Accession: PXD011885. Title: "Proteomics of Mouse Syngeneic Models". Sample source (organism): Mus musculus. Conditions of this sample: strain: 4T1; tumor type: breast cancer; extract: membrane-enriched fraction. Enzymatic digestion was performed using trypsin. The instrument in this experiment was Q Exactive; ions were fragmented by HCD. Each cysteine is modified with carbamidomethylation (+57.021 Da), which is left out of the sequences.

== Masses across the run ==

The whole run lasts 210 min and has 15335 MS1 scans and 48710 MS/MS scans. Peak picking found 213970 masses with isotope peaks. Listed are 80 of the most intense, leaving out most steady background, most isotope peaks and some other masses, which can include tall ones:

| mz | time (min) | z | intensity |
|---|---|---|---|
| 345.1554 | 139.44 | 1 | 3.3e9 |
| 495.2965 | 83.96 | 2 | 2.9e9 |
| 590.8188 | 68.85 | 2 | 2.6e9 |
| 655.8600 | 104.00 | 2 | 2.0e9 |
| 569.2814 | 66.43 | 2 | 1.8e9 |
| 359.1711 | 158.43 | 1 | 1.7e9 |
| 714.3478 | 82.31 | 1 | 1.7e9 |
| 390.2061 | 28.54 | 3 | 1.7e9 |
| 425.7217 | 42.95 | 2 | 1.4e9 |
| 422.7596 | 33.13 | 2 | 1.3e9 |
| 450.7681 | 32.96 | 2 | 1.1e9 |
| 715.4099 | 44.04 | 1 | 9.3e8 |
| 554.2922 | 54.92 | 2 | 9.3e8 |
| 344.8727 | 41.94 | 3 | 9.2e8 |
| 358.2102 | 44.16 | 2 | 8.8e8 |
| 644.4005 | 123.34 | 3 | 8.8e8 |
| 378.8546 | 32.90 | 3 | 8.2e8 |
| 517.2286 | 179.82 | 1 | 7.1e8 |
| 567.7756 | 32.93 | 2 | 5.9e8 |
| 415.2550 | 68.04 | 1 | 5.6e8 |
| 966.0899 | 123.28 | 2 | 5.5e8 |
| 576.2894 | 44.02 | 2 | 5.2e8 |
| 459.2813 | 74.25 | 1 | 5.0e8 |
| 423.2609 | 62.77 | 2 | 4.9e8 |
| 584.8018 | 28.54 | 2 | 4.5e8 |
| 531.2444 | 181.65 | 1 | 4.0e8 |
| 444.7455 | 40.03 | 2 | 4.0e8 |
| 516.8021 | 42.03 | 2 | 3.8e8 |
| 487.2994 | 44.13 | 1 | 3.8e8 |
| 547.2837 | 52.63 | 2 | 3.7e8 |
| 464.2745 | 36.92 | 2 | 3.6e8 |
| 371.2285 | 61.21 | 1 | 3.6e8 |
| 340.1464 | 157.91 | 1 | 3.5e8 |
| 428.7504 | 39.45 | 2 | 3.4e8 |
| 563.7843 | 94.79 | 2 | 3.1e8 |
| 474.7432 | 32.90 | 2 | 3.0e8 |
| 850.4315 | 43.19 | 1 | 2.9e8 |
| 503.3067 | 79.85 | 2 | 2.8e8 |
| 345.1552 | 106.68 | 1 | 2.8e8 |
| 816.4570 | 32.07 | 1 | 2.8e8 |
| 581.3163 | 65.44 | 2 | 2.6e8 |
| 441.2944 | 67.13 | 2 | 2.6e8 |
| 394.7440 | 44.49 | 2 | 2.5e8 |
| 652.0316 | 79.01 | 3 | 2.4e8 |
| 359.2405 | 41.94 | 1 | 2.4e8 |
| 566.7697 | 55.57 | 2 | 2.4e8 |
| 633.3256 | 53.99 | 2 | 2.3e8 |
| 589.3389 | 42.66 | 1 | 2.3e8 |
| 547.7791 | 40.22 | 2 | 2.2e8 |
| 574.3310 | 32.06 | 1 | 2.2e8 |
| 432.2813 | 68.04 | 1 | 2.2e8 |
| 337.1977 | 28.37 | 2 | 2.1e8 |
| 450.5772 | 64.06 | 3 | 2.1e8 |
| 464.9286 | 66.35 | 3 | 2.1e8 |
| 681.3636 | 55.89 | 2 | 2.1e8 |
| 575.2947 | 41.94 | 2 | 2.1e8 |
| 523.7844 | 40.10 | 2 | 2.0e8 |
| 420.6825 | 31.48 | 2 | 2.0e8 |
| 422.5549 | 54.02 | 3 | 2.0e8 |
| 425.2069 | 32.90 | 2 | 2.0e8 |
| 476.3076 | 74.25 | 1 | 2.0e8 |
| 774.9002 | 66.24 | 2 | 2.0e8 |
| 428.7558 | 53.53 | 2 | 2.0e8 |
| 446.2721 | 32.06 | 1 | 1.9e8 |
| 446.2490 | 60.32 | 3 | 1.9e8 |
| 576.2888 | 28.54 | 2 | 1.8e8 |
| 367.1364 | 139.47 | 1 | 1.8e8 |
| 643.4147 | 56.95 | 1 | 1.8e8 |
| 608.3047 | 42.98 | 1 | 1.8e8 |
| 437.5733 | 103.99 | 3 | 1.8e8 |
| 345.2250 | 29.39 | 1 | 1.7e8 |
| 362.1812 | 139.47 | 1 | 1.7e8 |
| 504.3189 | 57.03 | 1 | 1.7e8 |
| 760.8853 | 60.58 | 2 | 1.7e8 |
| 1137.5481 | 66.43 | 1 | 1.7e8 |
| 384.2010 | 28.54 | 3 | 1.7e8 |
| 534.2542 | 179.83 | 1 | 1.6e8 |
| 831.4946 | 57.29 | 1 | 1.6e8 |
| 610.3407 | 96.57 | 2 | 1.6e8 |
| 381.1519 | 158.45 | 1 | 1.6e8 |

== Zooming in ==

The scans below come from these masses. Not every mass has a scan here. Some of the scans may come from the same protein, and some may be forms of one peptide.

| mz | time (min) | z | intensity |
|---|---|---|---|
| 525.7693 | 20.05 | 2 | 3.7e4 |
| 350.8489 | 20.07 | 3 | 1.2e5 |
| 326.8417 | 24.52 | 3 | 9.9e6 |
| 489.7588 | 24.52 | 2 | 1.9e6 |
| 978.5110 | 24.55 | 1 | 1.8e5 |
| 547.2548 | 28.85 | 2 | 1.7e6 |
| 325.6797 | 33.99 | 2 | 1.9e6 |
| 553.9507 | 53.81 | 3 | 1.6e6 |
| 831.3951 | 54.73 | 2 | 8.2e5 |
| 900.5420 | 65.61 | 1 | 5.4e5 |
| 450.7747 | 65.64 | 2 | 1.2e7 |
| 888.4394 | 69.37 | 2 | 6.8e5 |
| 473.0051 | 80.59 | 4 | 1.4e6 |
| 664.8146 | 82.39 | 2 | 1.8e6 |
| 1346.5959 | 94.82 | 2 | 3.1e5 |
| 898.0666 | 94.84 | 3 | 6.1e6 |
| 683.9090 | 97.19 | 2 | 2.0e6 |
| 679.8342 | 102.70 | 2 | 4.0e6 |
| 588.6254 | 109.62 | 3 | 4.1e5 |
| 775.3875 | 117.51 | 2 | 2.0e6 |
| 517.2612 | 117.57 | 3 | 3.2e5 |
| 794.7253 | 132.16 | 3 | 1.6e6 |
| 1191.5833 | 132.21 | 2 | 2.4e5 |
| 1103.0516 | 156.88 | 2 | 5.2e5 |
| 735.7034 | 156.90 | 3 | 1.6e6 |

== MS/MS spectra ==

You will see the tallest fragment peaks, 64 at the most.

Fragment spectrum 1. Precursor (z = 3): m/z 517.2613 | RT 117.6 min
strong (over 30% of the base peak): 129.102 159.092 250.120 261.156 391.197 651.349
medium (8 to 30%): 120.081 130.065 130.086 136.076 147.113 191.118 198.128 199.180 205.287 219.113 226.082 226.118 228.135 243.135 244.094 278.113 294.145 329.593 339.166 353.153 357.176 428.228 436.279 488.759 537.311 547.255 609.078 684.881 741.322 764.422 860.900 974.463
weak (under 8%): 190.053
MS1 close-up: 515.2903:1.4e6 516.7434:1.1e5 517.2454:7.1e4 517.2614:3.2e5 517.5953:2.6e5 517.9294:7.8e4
Ion assignments: 147.113 (y1), 261.156 (y2), 537.311 (y4), 651.349 (y5), 764.422 (y6), 244.094 (b2), 357.176 (b3), 129.102 (y1-H2O), 130.086 (y1-NH3), 226.082 (b2-H2O), 339.166 (b3-H2O), 228.135 (internal-NL), 243.135 (internal-LE), 250.120 (internal-NY-CO), 278.113 (internal-NY), 391.197 (internal-LNY), 136.076 (imm(Y)), 159.092 (imm(W))
Best candidate: ENLENWLNYLNK [99%]

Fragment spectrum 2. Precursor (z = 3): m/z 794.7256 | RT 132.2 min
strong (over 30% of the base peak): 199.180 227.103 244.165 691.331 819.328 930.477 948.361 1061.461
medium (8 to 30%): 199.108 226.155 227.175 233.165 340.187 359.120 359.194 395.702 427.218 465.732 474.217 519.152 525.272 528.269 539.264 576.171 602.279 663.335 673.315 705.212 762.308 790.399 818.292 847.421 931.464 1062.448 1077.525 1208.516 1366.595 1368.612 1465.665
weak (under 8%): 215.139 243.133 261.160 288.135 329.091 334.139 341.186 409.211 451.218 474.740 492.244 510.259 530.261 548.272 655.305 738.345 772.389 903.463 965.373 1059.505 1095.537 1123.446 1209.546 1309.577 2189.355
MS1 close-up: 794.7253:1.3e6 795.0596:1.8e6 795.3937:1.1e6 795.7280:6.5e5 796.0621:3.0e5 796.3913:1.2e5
Ion assignments: 244.165 (y2), 359.194 (y3), 474.217 (y4), 602.279 (y5), 762.308 (y6), 819.328 (y7), 948.361 (y8), 1061.461 (y9), 1208.516 (y10), 1309.577 (y11), 1366.595 (y12), 1465.665 (y13), 227.175 (b2), 226.155 (y2-H2O), 341.186 (y3-H2O), 199.180 (a2), 199.108 (internal-PE-CO), 215.139 (internal-EI-CO), 227.103 (internal-PE), 233.165 (internal-FL-CO), 243.133 (internal-EI), 261.160 (internal-FL), 340.187 (internal-IPE), 359.120 (internal-QDD), 427.218 (internal-PEIS), 451.218 (internal-STYV), 519.152 (internal-CQDD), 528.269 (internal-PEIST), 691.331 (internal-PEISTY)
Best candidate: IIPEISTYVGTFLEGCQDDPK [99%]

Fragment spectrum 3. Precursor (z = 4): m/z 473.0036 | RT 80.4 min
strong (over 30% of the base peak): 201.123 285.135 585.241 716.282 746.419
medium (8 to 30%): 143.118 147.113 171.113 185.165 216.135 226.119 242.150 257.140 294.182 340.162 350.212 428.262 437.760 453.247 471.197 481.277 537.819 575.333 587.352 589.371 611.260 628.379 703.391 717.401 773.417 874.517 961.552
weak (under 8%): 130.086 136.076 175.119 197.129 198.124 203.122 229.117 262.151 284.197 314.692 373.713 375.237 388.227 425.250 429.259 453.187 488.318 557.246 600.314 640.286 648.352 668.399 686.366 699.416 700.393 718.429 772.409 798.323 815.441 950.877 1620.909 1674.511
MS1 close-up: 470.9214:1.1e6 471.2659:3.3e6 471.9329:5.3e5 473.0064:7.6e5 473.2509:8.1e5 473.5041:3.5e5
Ion assignments: 147.113 (y1), 294.182 (y2), 746.419 (y6), 373.713 (y6^2+), 874.517 (y7), 437.760 (y7^2+), 961.552 (y8), 481.277 (y8^2+), 537.819 (y9^2+), 587.352 (y10^2+), 285.135 (b2), 471.197 (b4), 585.241 (b5), 716.282 (b6), 130.086 (y1-NH3), 453.187 (b4-H2O), 798.323 (b7-NH3), 257.140 (a2), 557.246 (a5), 198.124 (internal-PQ-CO), 201.123 (internal-IS), 216.135 (internal-SK), 226.119 (internal-PQ), 340.162 (internal-PQN), 453.247 (internal-PQNL), 600.314 (internal-PQNLF)
Best candidate: HFGENMVISKPQNLFK [90%]

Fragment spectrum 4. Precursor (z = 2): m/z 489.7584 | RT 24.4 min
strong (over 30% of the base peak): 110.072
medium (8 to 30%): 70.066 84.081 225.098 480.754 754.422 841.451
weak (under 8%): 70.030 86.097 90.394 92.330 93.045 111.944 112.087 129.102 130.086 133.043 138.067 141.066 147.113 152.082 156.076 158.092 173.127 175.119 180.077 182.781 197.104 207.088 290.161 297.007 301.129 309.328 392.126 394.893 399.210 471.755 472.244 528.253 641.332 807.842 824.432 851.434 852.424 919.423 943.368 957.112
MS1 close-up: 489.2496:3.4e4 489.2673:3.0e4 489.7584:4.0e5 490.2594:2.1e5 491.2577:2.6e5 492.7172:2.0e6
Ion assignments: 175.119 (y1), 399.210 (y3), 528.253 (y4), 641.332 (y5), 754.422 (y6), 841.451 (y7), 225.098 (b2), 158.092 (y1-NH3), 824.432 (y7-NH3), 207.088 (b2-H2O), 197.104 (a2), 480.754 (prec-H2O^2+), 86.097 (imm(L/I)), 110.072 (imm(H)), 112.087 (imm(R-NH3))
Best candidate: HSLLEHSR [99%]

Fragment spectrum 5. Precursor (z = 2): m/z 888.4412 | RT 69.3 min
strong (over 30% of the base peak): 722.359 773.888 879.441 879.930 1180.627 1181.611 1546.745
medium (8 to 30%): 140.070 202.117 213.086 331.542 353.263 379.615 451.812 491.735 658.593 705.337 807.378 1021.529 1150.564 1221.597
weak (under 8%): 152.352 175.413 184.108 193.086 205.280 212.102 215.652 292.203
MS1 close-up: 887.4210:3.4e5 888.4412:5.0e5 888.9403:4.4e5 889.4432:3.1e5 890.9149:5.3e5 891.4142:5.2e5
Ion assignments: 722.359 (y5), 1021.529 (y8), 1150.564 (y9), 1221.597 (y10), 1546.745 (y13), 773.888 (y13^2+), 705.337 (y5-NH3), 212.102 (b2-H2O), 213.086 (b2-NH3), 202.117 (a2), 879.441 (prec-H2O^2+), 879.930 (prec-NH3^2+)
Best candidate: QTPDLAENGKPWTYR [90%]

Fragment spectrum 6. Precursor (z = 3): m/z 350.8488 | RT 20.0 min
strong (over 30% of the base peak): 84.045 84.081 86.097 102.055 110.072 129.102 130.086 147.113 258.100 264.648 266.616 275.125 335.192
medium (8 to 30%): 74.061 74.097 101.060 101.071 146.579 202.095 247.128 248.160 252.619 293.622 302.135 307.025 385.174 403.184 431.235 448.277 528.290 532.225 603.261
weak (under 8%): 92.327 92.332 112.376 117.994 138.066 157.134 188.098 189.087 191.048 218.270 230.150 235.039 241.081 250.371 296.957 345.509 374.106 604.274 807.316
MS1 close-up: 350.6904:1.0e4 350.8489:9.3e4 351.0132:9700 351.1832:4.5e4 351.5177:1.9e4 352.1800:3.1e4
Ion assignments: 147.113 (y1), 74.061 (y1^2+), 248.160 (y2), 335.192 (y3), 448.277 (y4), 275.125 (b2), 138.066 (b2^2+), 403.184 (b3), 202.095 (b3^2+), 532.225 (b4), 266.616 (b4^2+), 603.261 (b5), 302.135 (b5^2+), 129.102 (y1-H2O), 130.086 (y1-NH3), 230.150 (y2-H2O), 385.174 (b3-H2O), 258.100 (b4-NH3^2+), 293.622 (b5-NH3^2+), 247.128 (a2), 189.087 (internal-ST), 84.045 (imm(E-H2O)), 84.081 (imm(K-NH3)), 86.097 (imm(L/I)), 101.071 (imm(Q)), 102.055 (imm(E)), 110.072 (imm(H))
Best candidate: HHQEALSTK [99%]

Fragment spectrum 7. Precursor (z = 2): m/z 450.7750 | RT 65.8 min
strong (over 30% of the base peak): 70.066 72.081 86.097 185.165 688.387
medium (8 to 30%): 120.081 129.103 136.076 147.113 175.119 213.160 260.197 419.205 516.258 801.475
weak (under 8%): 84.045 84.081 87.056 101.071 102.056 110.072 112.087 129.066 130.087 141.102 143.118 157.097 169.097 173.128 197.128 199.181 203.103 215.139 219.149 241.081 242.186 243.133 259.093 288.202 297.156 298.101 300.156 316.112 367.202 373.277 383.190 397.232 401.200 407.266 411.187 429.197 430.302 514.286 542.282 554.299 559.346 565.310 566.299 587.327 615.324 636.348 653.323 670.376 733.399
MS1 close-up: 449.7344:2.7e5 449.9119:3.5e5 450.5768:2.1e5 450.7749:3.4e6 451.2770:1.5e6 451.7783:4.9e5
Ion assignments: 147.113 (y1), 260.197 (y2), 373.277 (y3), 430.302 (y4), 559.346 (y5), 688.387 (y6), 801.475 (y7), 213.160 (b2), 129.103 (y1-H2O), 130.087 (y1-NH3), 242.186 (y2-H2O), 670.376 (y6-H2O), 185.165 (a2), 215.139 (internal-LE-CO), 241.081 (internal-EE-H2O), 243.133 (internal-LE), 259.093 (internal-EE), 298.101 (internal-EEG-H2O), 300.156 (internal-EGL), 316.112 (internal-EEG), 429.197 (internal-LEEG), 72.081 (imm(V)), 84.045 (imm(E-H2O)), 84.081 (imm(K-NH3)), 86.097 (imm(L/I)), 102.056 (imm(E))
Best candidate: VLEEGLLK [99%]

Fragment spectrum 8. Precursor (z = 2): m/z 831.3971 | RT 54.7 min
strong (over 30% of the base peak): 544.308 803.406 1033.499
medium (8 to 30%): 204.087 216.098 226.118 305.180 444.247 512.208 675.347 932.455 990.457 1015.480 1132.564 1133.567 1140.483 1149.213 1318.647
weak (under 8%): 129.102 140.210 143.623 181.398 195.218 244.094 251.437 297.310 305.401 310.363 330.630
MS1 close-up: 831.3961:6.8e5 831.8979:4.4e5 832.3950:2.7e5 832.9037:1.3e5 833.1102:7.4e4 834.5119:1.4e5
Ion assignments: 305.180 (y3), 544.308 (y6), 675.347 (y7), 803.406 (y9), 932.455 (y10), 1033.499 (y11), 1132.564 (y12), 1318.647 (y14), 216.098 (b2), 129.102 (y1-H2O), 1015.480 (y11-H2O), 512.208 (b5-H2O), 244.094 (internal-QD), 1133.567 (y12 isotope)
Best candidate: SQQDAVTEGAMPAATGK [99%]

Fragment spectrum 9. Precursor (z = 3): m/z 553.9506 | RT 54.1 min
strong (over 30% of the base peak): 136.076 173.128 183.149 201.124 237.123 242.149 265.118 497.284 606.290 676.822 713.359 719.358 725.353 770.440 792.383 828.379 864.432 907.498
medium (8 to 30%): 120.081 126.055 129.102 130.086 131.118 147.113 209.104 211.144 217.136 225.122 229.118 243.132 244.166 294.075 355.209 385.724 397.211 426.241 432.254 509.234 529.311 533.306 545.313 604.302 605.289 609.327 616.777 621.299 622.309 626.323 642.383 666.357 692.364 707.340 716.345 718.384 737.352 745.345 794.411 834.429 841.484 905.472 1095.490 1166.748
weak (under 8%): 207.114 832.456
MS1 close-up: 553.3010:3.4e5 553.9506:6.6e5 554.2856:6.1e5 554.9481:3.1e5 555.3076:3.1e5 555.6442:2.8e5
Ion assignments: 147.113 (y1), 355.209 (y3), 426.241 (y4), 497.284 (y5), 626.323 (y6), 713.359 (y7), 828.379 (y8), 676.822 (y13^2+), 725.353 (y14^2+), 211.144 (b2), 533.306 (b5), 719.358 (b7), 832.456 (b8), 129.102 (y1-H2O), 130.086 (y1-NH3), 201.124 (y2-NH3), 716.345 (y14-H2O^2+), 183.149 (a2), 509.234 (internal-PPQGE), 606.290 (internal-PPPQGE)
Best candidate: LPPPQGELDSEAAHAK [99%]

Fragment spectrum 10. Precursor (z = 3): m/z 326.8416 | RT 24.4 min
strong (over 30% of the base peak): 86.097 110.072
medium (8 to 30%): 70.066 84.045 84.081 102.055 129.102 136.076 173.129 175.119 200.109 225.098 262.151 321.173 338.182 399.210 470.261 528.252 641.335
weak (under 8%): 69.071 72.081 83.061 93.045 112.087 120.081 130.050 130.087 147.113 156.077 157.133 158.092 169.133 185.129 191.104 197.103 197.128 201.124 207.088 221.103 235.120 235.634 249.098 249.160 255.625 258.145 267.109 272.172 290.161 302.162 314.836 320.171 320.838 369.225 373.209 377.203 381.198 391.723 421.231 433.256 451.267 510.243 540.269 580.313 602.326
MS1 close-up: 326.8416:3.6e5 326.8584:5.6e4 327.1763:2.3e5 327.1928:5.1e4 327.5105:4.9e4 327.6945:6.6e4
Same neutral mass as scan 4, at another charge and at about the same time. Recurring here: that scan's b2, y1, y3, y4 and y5.
Ion assignments: 175.119 (y1), 262.151 (y2), 399.210 (y3), 200.109 (y3^2+), 528.252 (y4), 641.335 (y5), 321.173 (y5^2+), 421.231 (y7^2+), 225.098 (b2), 338.182 (b3), 451.267 (b4), 580.313 (b5), 158.092 (y1-NH3), 381.198 (y3-H2O), 191.104 (y3-H2O^2+), 510.243 (y4-H2O), 255.625 (y4-H2O^2+), 207.088 (b2-H2O), 320.171 (b3-H2O), 433.256 (b4-H2O), 197.103 (a2), 320.838 (prec-H2O^3+), 173.129 (internal-SL-CO), 201.124 (internal-SL), 249.098 (internal-EH-H2O), 267.109 (internal-EH), 84.045 (imm(E-H2O)), 86.097 (imm(L/I)), 102.055 (imm(E)), 110.072 (imm(H)), 112.087 (imm(R-NH3))
Best candidate: HSLLEHSR [99%]

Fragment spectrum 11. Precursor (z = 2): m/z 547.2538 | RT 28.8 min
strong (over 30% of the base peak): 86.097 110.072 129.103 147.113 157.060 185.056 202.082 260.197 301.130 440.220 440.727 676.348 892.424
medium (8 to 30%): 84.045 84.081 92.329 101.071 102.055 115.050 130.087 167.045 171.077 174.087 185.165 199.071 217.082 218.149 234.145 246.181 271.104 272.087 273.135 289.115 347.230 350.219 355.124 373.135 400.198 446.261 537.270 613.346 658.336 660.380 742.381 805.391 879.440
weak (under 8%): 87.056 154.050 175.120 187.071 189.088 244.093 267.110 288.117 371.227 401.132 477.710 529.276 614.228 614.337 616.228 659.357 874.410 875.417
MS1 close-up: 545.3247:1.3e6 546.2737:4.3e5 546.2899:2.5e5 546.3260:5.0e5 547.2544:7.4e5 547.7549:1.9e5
Ion assignments: 147.113 (y1), 260.197 (y2), 446.261 (y4), 676.348 (y6), 805.391 (y7), 892.424 (y8), 202.082 (b2), 289.115 (b3), 129.103 (y1-H2O), 130.087 (y1-NH3), 371.227 (y3-H2O), 658.336 (y6-H2O), 874.410 (y8-H2O), 185.056 (b2-NH3), 271.104 (b3-H2O), 272.087 (b3-NH3), 401.132 (b4-NH3), 174.087 (a2), 187.071 (internal-GE), 189.088 (internal-SE-CO), 199.071 (internal-SE-H2O), 217.082 (internal-SE), 288.117 (internal-ETG), 84.045 (imm(E-H2O)), 84.081 (imm(K-NH3)), 86.097 (imm(L/I)), 87.056 (imm(N)), 102.055 (imm(E))
Best candidate: SNSEETGELK [99%]

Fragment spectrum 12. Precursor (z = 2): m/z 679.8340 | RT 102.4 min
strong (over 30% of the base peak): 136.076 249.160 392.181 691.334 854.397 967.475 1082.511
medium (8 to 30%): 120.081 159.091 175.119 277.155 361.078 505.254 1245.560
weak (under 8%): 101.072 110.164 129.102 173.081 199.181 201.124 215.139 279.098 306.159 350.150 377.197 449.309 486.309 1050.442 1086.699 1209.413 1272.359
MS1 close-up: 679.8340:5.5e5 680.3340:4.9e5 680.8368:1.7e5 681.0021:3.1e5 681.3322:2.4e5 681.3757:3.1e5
Ion assignments: 175.119 (y1), 306.159 (y2), 377.197 (y3), 505.254 (y4), 691.334 (y5), 967.475 (y7), 1082.511 (y8), 1245.560 (y9), 277.155 (b2), 392.181 (b3), 249.160 (a2), 279.098 (internal-YD), 350.150 (internal-YW), 101.072 (imm(Q)), 136.076 (imm(Y)), 159.091 (imm(W))
Best candidate: LYDLYWQAMR [99%]

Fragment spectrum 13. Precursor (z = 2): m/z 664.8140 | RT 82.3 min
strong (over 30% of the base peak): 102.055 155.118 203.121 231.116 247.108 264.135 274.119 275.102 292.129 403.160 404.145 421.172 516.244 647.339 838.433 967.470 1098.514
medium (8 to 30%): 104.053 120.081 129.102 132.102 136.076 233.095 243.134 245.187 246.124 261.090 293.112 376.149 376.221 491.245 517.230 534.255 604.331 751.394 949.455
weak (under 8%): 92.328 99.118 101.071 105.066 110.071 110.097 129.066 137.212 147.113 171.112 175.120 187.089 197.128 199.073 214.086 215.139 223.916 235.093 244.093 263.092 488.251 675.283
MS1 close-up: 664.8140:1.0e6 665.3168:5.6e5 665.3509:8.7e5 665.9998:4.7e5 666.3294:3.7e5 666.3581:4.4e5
Ion assignments: 147.113 (y1), 376.221 (y3), 491.245 (y4), 604.331 (y5), 751.394 (y6), 838.433 (y7), 967.470 (y8), 1098.514 (y9), 231.116 (b2), 129.102 (y1-H2O), 949.455 (y8-H2O), 203.121 (a2), 101.071 (imm(Q)), 102.055 (imm(E)), 104.053 (imm(M)), 120.081 (imm(F))
Best candidate: VMMESFIDTQK [99%]

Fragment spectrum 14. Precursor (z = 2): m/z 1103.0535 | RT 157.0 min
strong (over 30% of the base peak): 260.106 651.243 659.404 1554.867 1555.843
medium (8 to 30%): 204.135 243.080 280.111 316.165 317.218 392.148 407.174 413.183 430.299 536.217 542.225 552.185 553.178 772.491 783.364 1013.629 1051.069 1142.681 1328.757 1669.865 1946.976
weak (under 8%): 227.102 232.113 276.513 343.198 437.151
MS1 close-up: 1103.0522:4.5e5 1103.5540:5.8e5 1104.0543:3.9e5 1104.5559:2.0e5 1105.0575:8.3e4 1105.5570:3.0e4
Ion assignments: 204.135 (y2), 317.218 (y3), 430.299 (y4), 659.404 (y6), 772.491 (y7), 1013.629 (y9), 1142.681 (y10), 1328.757 (y11), 1554.867 (y13), 1669.865 (y14), 260.106 (b2), 407.174 (b3), 536.217 (b4), 651.243 (b5), 232.113 (a2), 227.102 (internal-PE), 343.198 (internal-ITQ), 413.183 (internal-PEW), 437.151 (internal-CFE), 542.225 (internal-PEWE), 783.364 (internal-PEWEQL)
Best candidate: VCFEDPEWEQLITQLLGK [99%]

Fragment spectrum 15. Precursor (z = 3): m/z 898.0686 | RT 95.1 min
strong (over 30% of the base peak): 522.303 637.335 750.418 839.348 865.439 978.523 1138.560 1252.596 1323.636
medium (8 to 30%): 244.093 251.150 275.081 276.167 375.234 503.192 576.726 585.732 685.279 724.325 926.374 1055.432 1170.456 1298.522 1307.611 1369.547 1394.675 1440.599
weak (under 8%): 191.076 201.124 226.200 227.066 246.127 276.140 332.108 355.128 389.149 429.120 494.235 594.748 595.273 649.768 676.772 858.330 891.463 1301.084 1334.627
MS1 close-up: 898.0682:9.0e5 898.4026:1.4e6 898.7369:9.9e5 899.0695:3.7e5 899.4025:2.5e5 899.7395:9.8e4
Ion assignments: 276.167 (y2), 375.234 (y3), 522.303 (y4), 637.335 (y5), 750.418 (y6), 865.439 (y7), 978.523 (y8), 1138.560 (y9), 1252.596 (y10), 1323.636 (y11), 1394.675 (y12), 251.150 (b2), 494.235 (b5), 595.273 (b6), 724.325 (b7), 839.348 (b8), 926.374 (b9), 1055.432 (b10), 1170.456 (b11), 585.732 (b11^2+), 1298.522 (b12), 649.768 (b12^2+), 1369.547 (b13), 685.279 (b13^2+), 1440.599 (b14), 576.726 (b11-H2O^2+), 676.772 (b13-NH3^2+), 201.124 (internal-VT), 244.093 (internal-DQ), 275.081 (internal-NC), 332.108 (internal-EDS), 389.149 (internal-CLD), 503.192 (internal-NCLD)
Best candidate: LHGADTEDSEDQAANCLDLDFVTR [99%]

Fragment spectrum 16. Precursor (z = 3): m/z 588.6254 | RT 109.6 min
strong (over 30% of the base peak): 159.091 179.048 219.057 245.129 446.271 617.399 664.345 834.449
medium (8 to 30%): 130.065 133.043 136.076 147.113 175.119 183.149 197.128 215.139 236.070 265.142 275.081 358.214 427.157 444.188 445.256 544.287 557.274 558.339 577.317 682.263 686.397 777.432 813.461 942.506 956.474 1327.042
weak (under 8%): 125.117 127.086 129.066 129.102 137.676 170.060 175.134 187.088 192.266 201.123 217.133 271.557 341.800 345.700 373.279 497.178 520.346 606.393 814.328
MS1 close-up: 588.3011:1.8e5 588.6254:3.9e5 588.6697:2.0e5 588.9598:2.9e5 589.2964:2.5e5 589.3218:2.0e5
Ion assignments: 175.119 (y1), 446.271 (y4), 577.317 (y5), 664.345 (y6), 777.432 (y7), 834.449 (y8), 444.188 (b3), 557.274 (b4), 427.157 (b3-NH3), 814.328 (b6-NH3), 197.128 (internal-LT-H2O), 201.123 (internal-IS), 215.139 (internal-LT), 275.081 (internal-CN), 133.043 (imm(C(cam))), 159.091 (imm(W))
Best candidate: QEWICNVGISMGLTR [99%]

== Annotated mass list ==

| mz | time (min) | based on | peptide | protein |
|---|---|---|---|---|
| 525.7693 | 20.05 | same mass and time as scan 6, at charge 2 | HHQEALSTK | Mybbp1a |
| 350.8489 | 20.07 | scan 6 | HHQEALSTK | Mybbp1a |
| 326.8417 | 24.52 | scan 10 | HSLLEHSR | Mybbp1a |
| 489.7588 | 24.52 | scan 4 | HSLLEHSR | Mybbp1a |
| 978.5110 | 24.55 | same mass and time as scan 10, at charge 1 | HSLLEHSR | Mybbp1a |
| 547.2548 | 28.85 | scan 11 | SNSEETGELK | Ccdc86 |
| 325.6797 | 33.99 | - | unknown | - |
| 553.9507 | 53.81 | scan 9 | LPPPQGELDSEAAHAK | Ccdc86 |
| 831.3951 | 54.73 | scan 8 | SQQDAVTEGAMPAATGK | Mybbp1a |
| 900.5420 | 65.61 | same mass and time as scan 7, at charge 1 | VLEEGLLK | Mybbp1a |
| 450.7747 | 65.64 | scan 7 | VLEEGLLK | Mybbp1a |
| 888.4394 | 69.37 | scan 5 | QTPDLAENGKPWTYR | Mybbp1a |
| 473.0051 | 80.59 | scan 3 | HFGENMVISKPQNLFK | Mybbp1a |
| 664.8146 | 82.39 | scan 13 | VMMESFIDTQK | Mcm2 |
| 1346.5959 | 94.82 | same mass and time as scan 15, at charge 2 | LHGADTEDSEDQAANCLDLDFVTR | Mybbp1a |
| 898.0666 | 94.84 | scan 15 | LHGADTEDSEDQAANCLDLDFVTR | Mybbp1a |
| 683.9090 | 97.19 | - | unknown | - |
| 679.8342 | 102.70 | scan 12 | LYDLYWQAMR | Mybbp1a |
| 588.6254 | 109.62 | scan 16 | QEWICNVGISMGLTR | Gnl3 |
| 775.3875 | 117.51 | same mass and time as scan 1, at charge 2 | ENLENWLNYLNK | Gnl3 |
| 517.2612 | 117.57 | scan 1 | ENLENWLNYLNK | Gnl3 |
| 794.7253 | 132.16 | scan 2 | IIPEISTYVGTFLEGCQDDPK | Mybbp1a |
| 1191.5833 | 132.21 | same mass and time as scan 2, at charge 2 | IIPEISTYVGTFLEGCQDDPK | Mybbp1a |
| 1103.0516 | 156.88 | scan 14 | VCFEDPEWEQLITQLLGK | Mybbp1a |
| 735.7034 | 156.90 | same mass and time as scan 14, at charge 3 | VCFEDPEWEQLITQLLGK | Mybbp1a |

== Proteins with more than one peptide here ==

- Scans 1 and 16: 2 peptides of Guanine nucleotide-binding protein-like 3 (Gnl3, Q8CI11). These scans cover residues 184-195 and 271-285 of its 538 residues.
- Scans 2, 3, 4, 5, 6, 7, 8, 10, 12, 14 and 15: 10 peptides of Myb-binding protein 1A (Mybbp1a, Q7TPV4). These scans cover residues 24-31, 286-293, 330-366, 528-542, 948-971, 1042-1059, 1132-1141, 1198-1214 and 1289-1297 of its 1344 residues.
- Scans 9 and 11: 2 peptides of Coiled-coil domain-containing protein 86 (Ccdc86, Q9JJ89). These scans cover residues 39-48 and 203-218 of its 426 residues.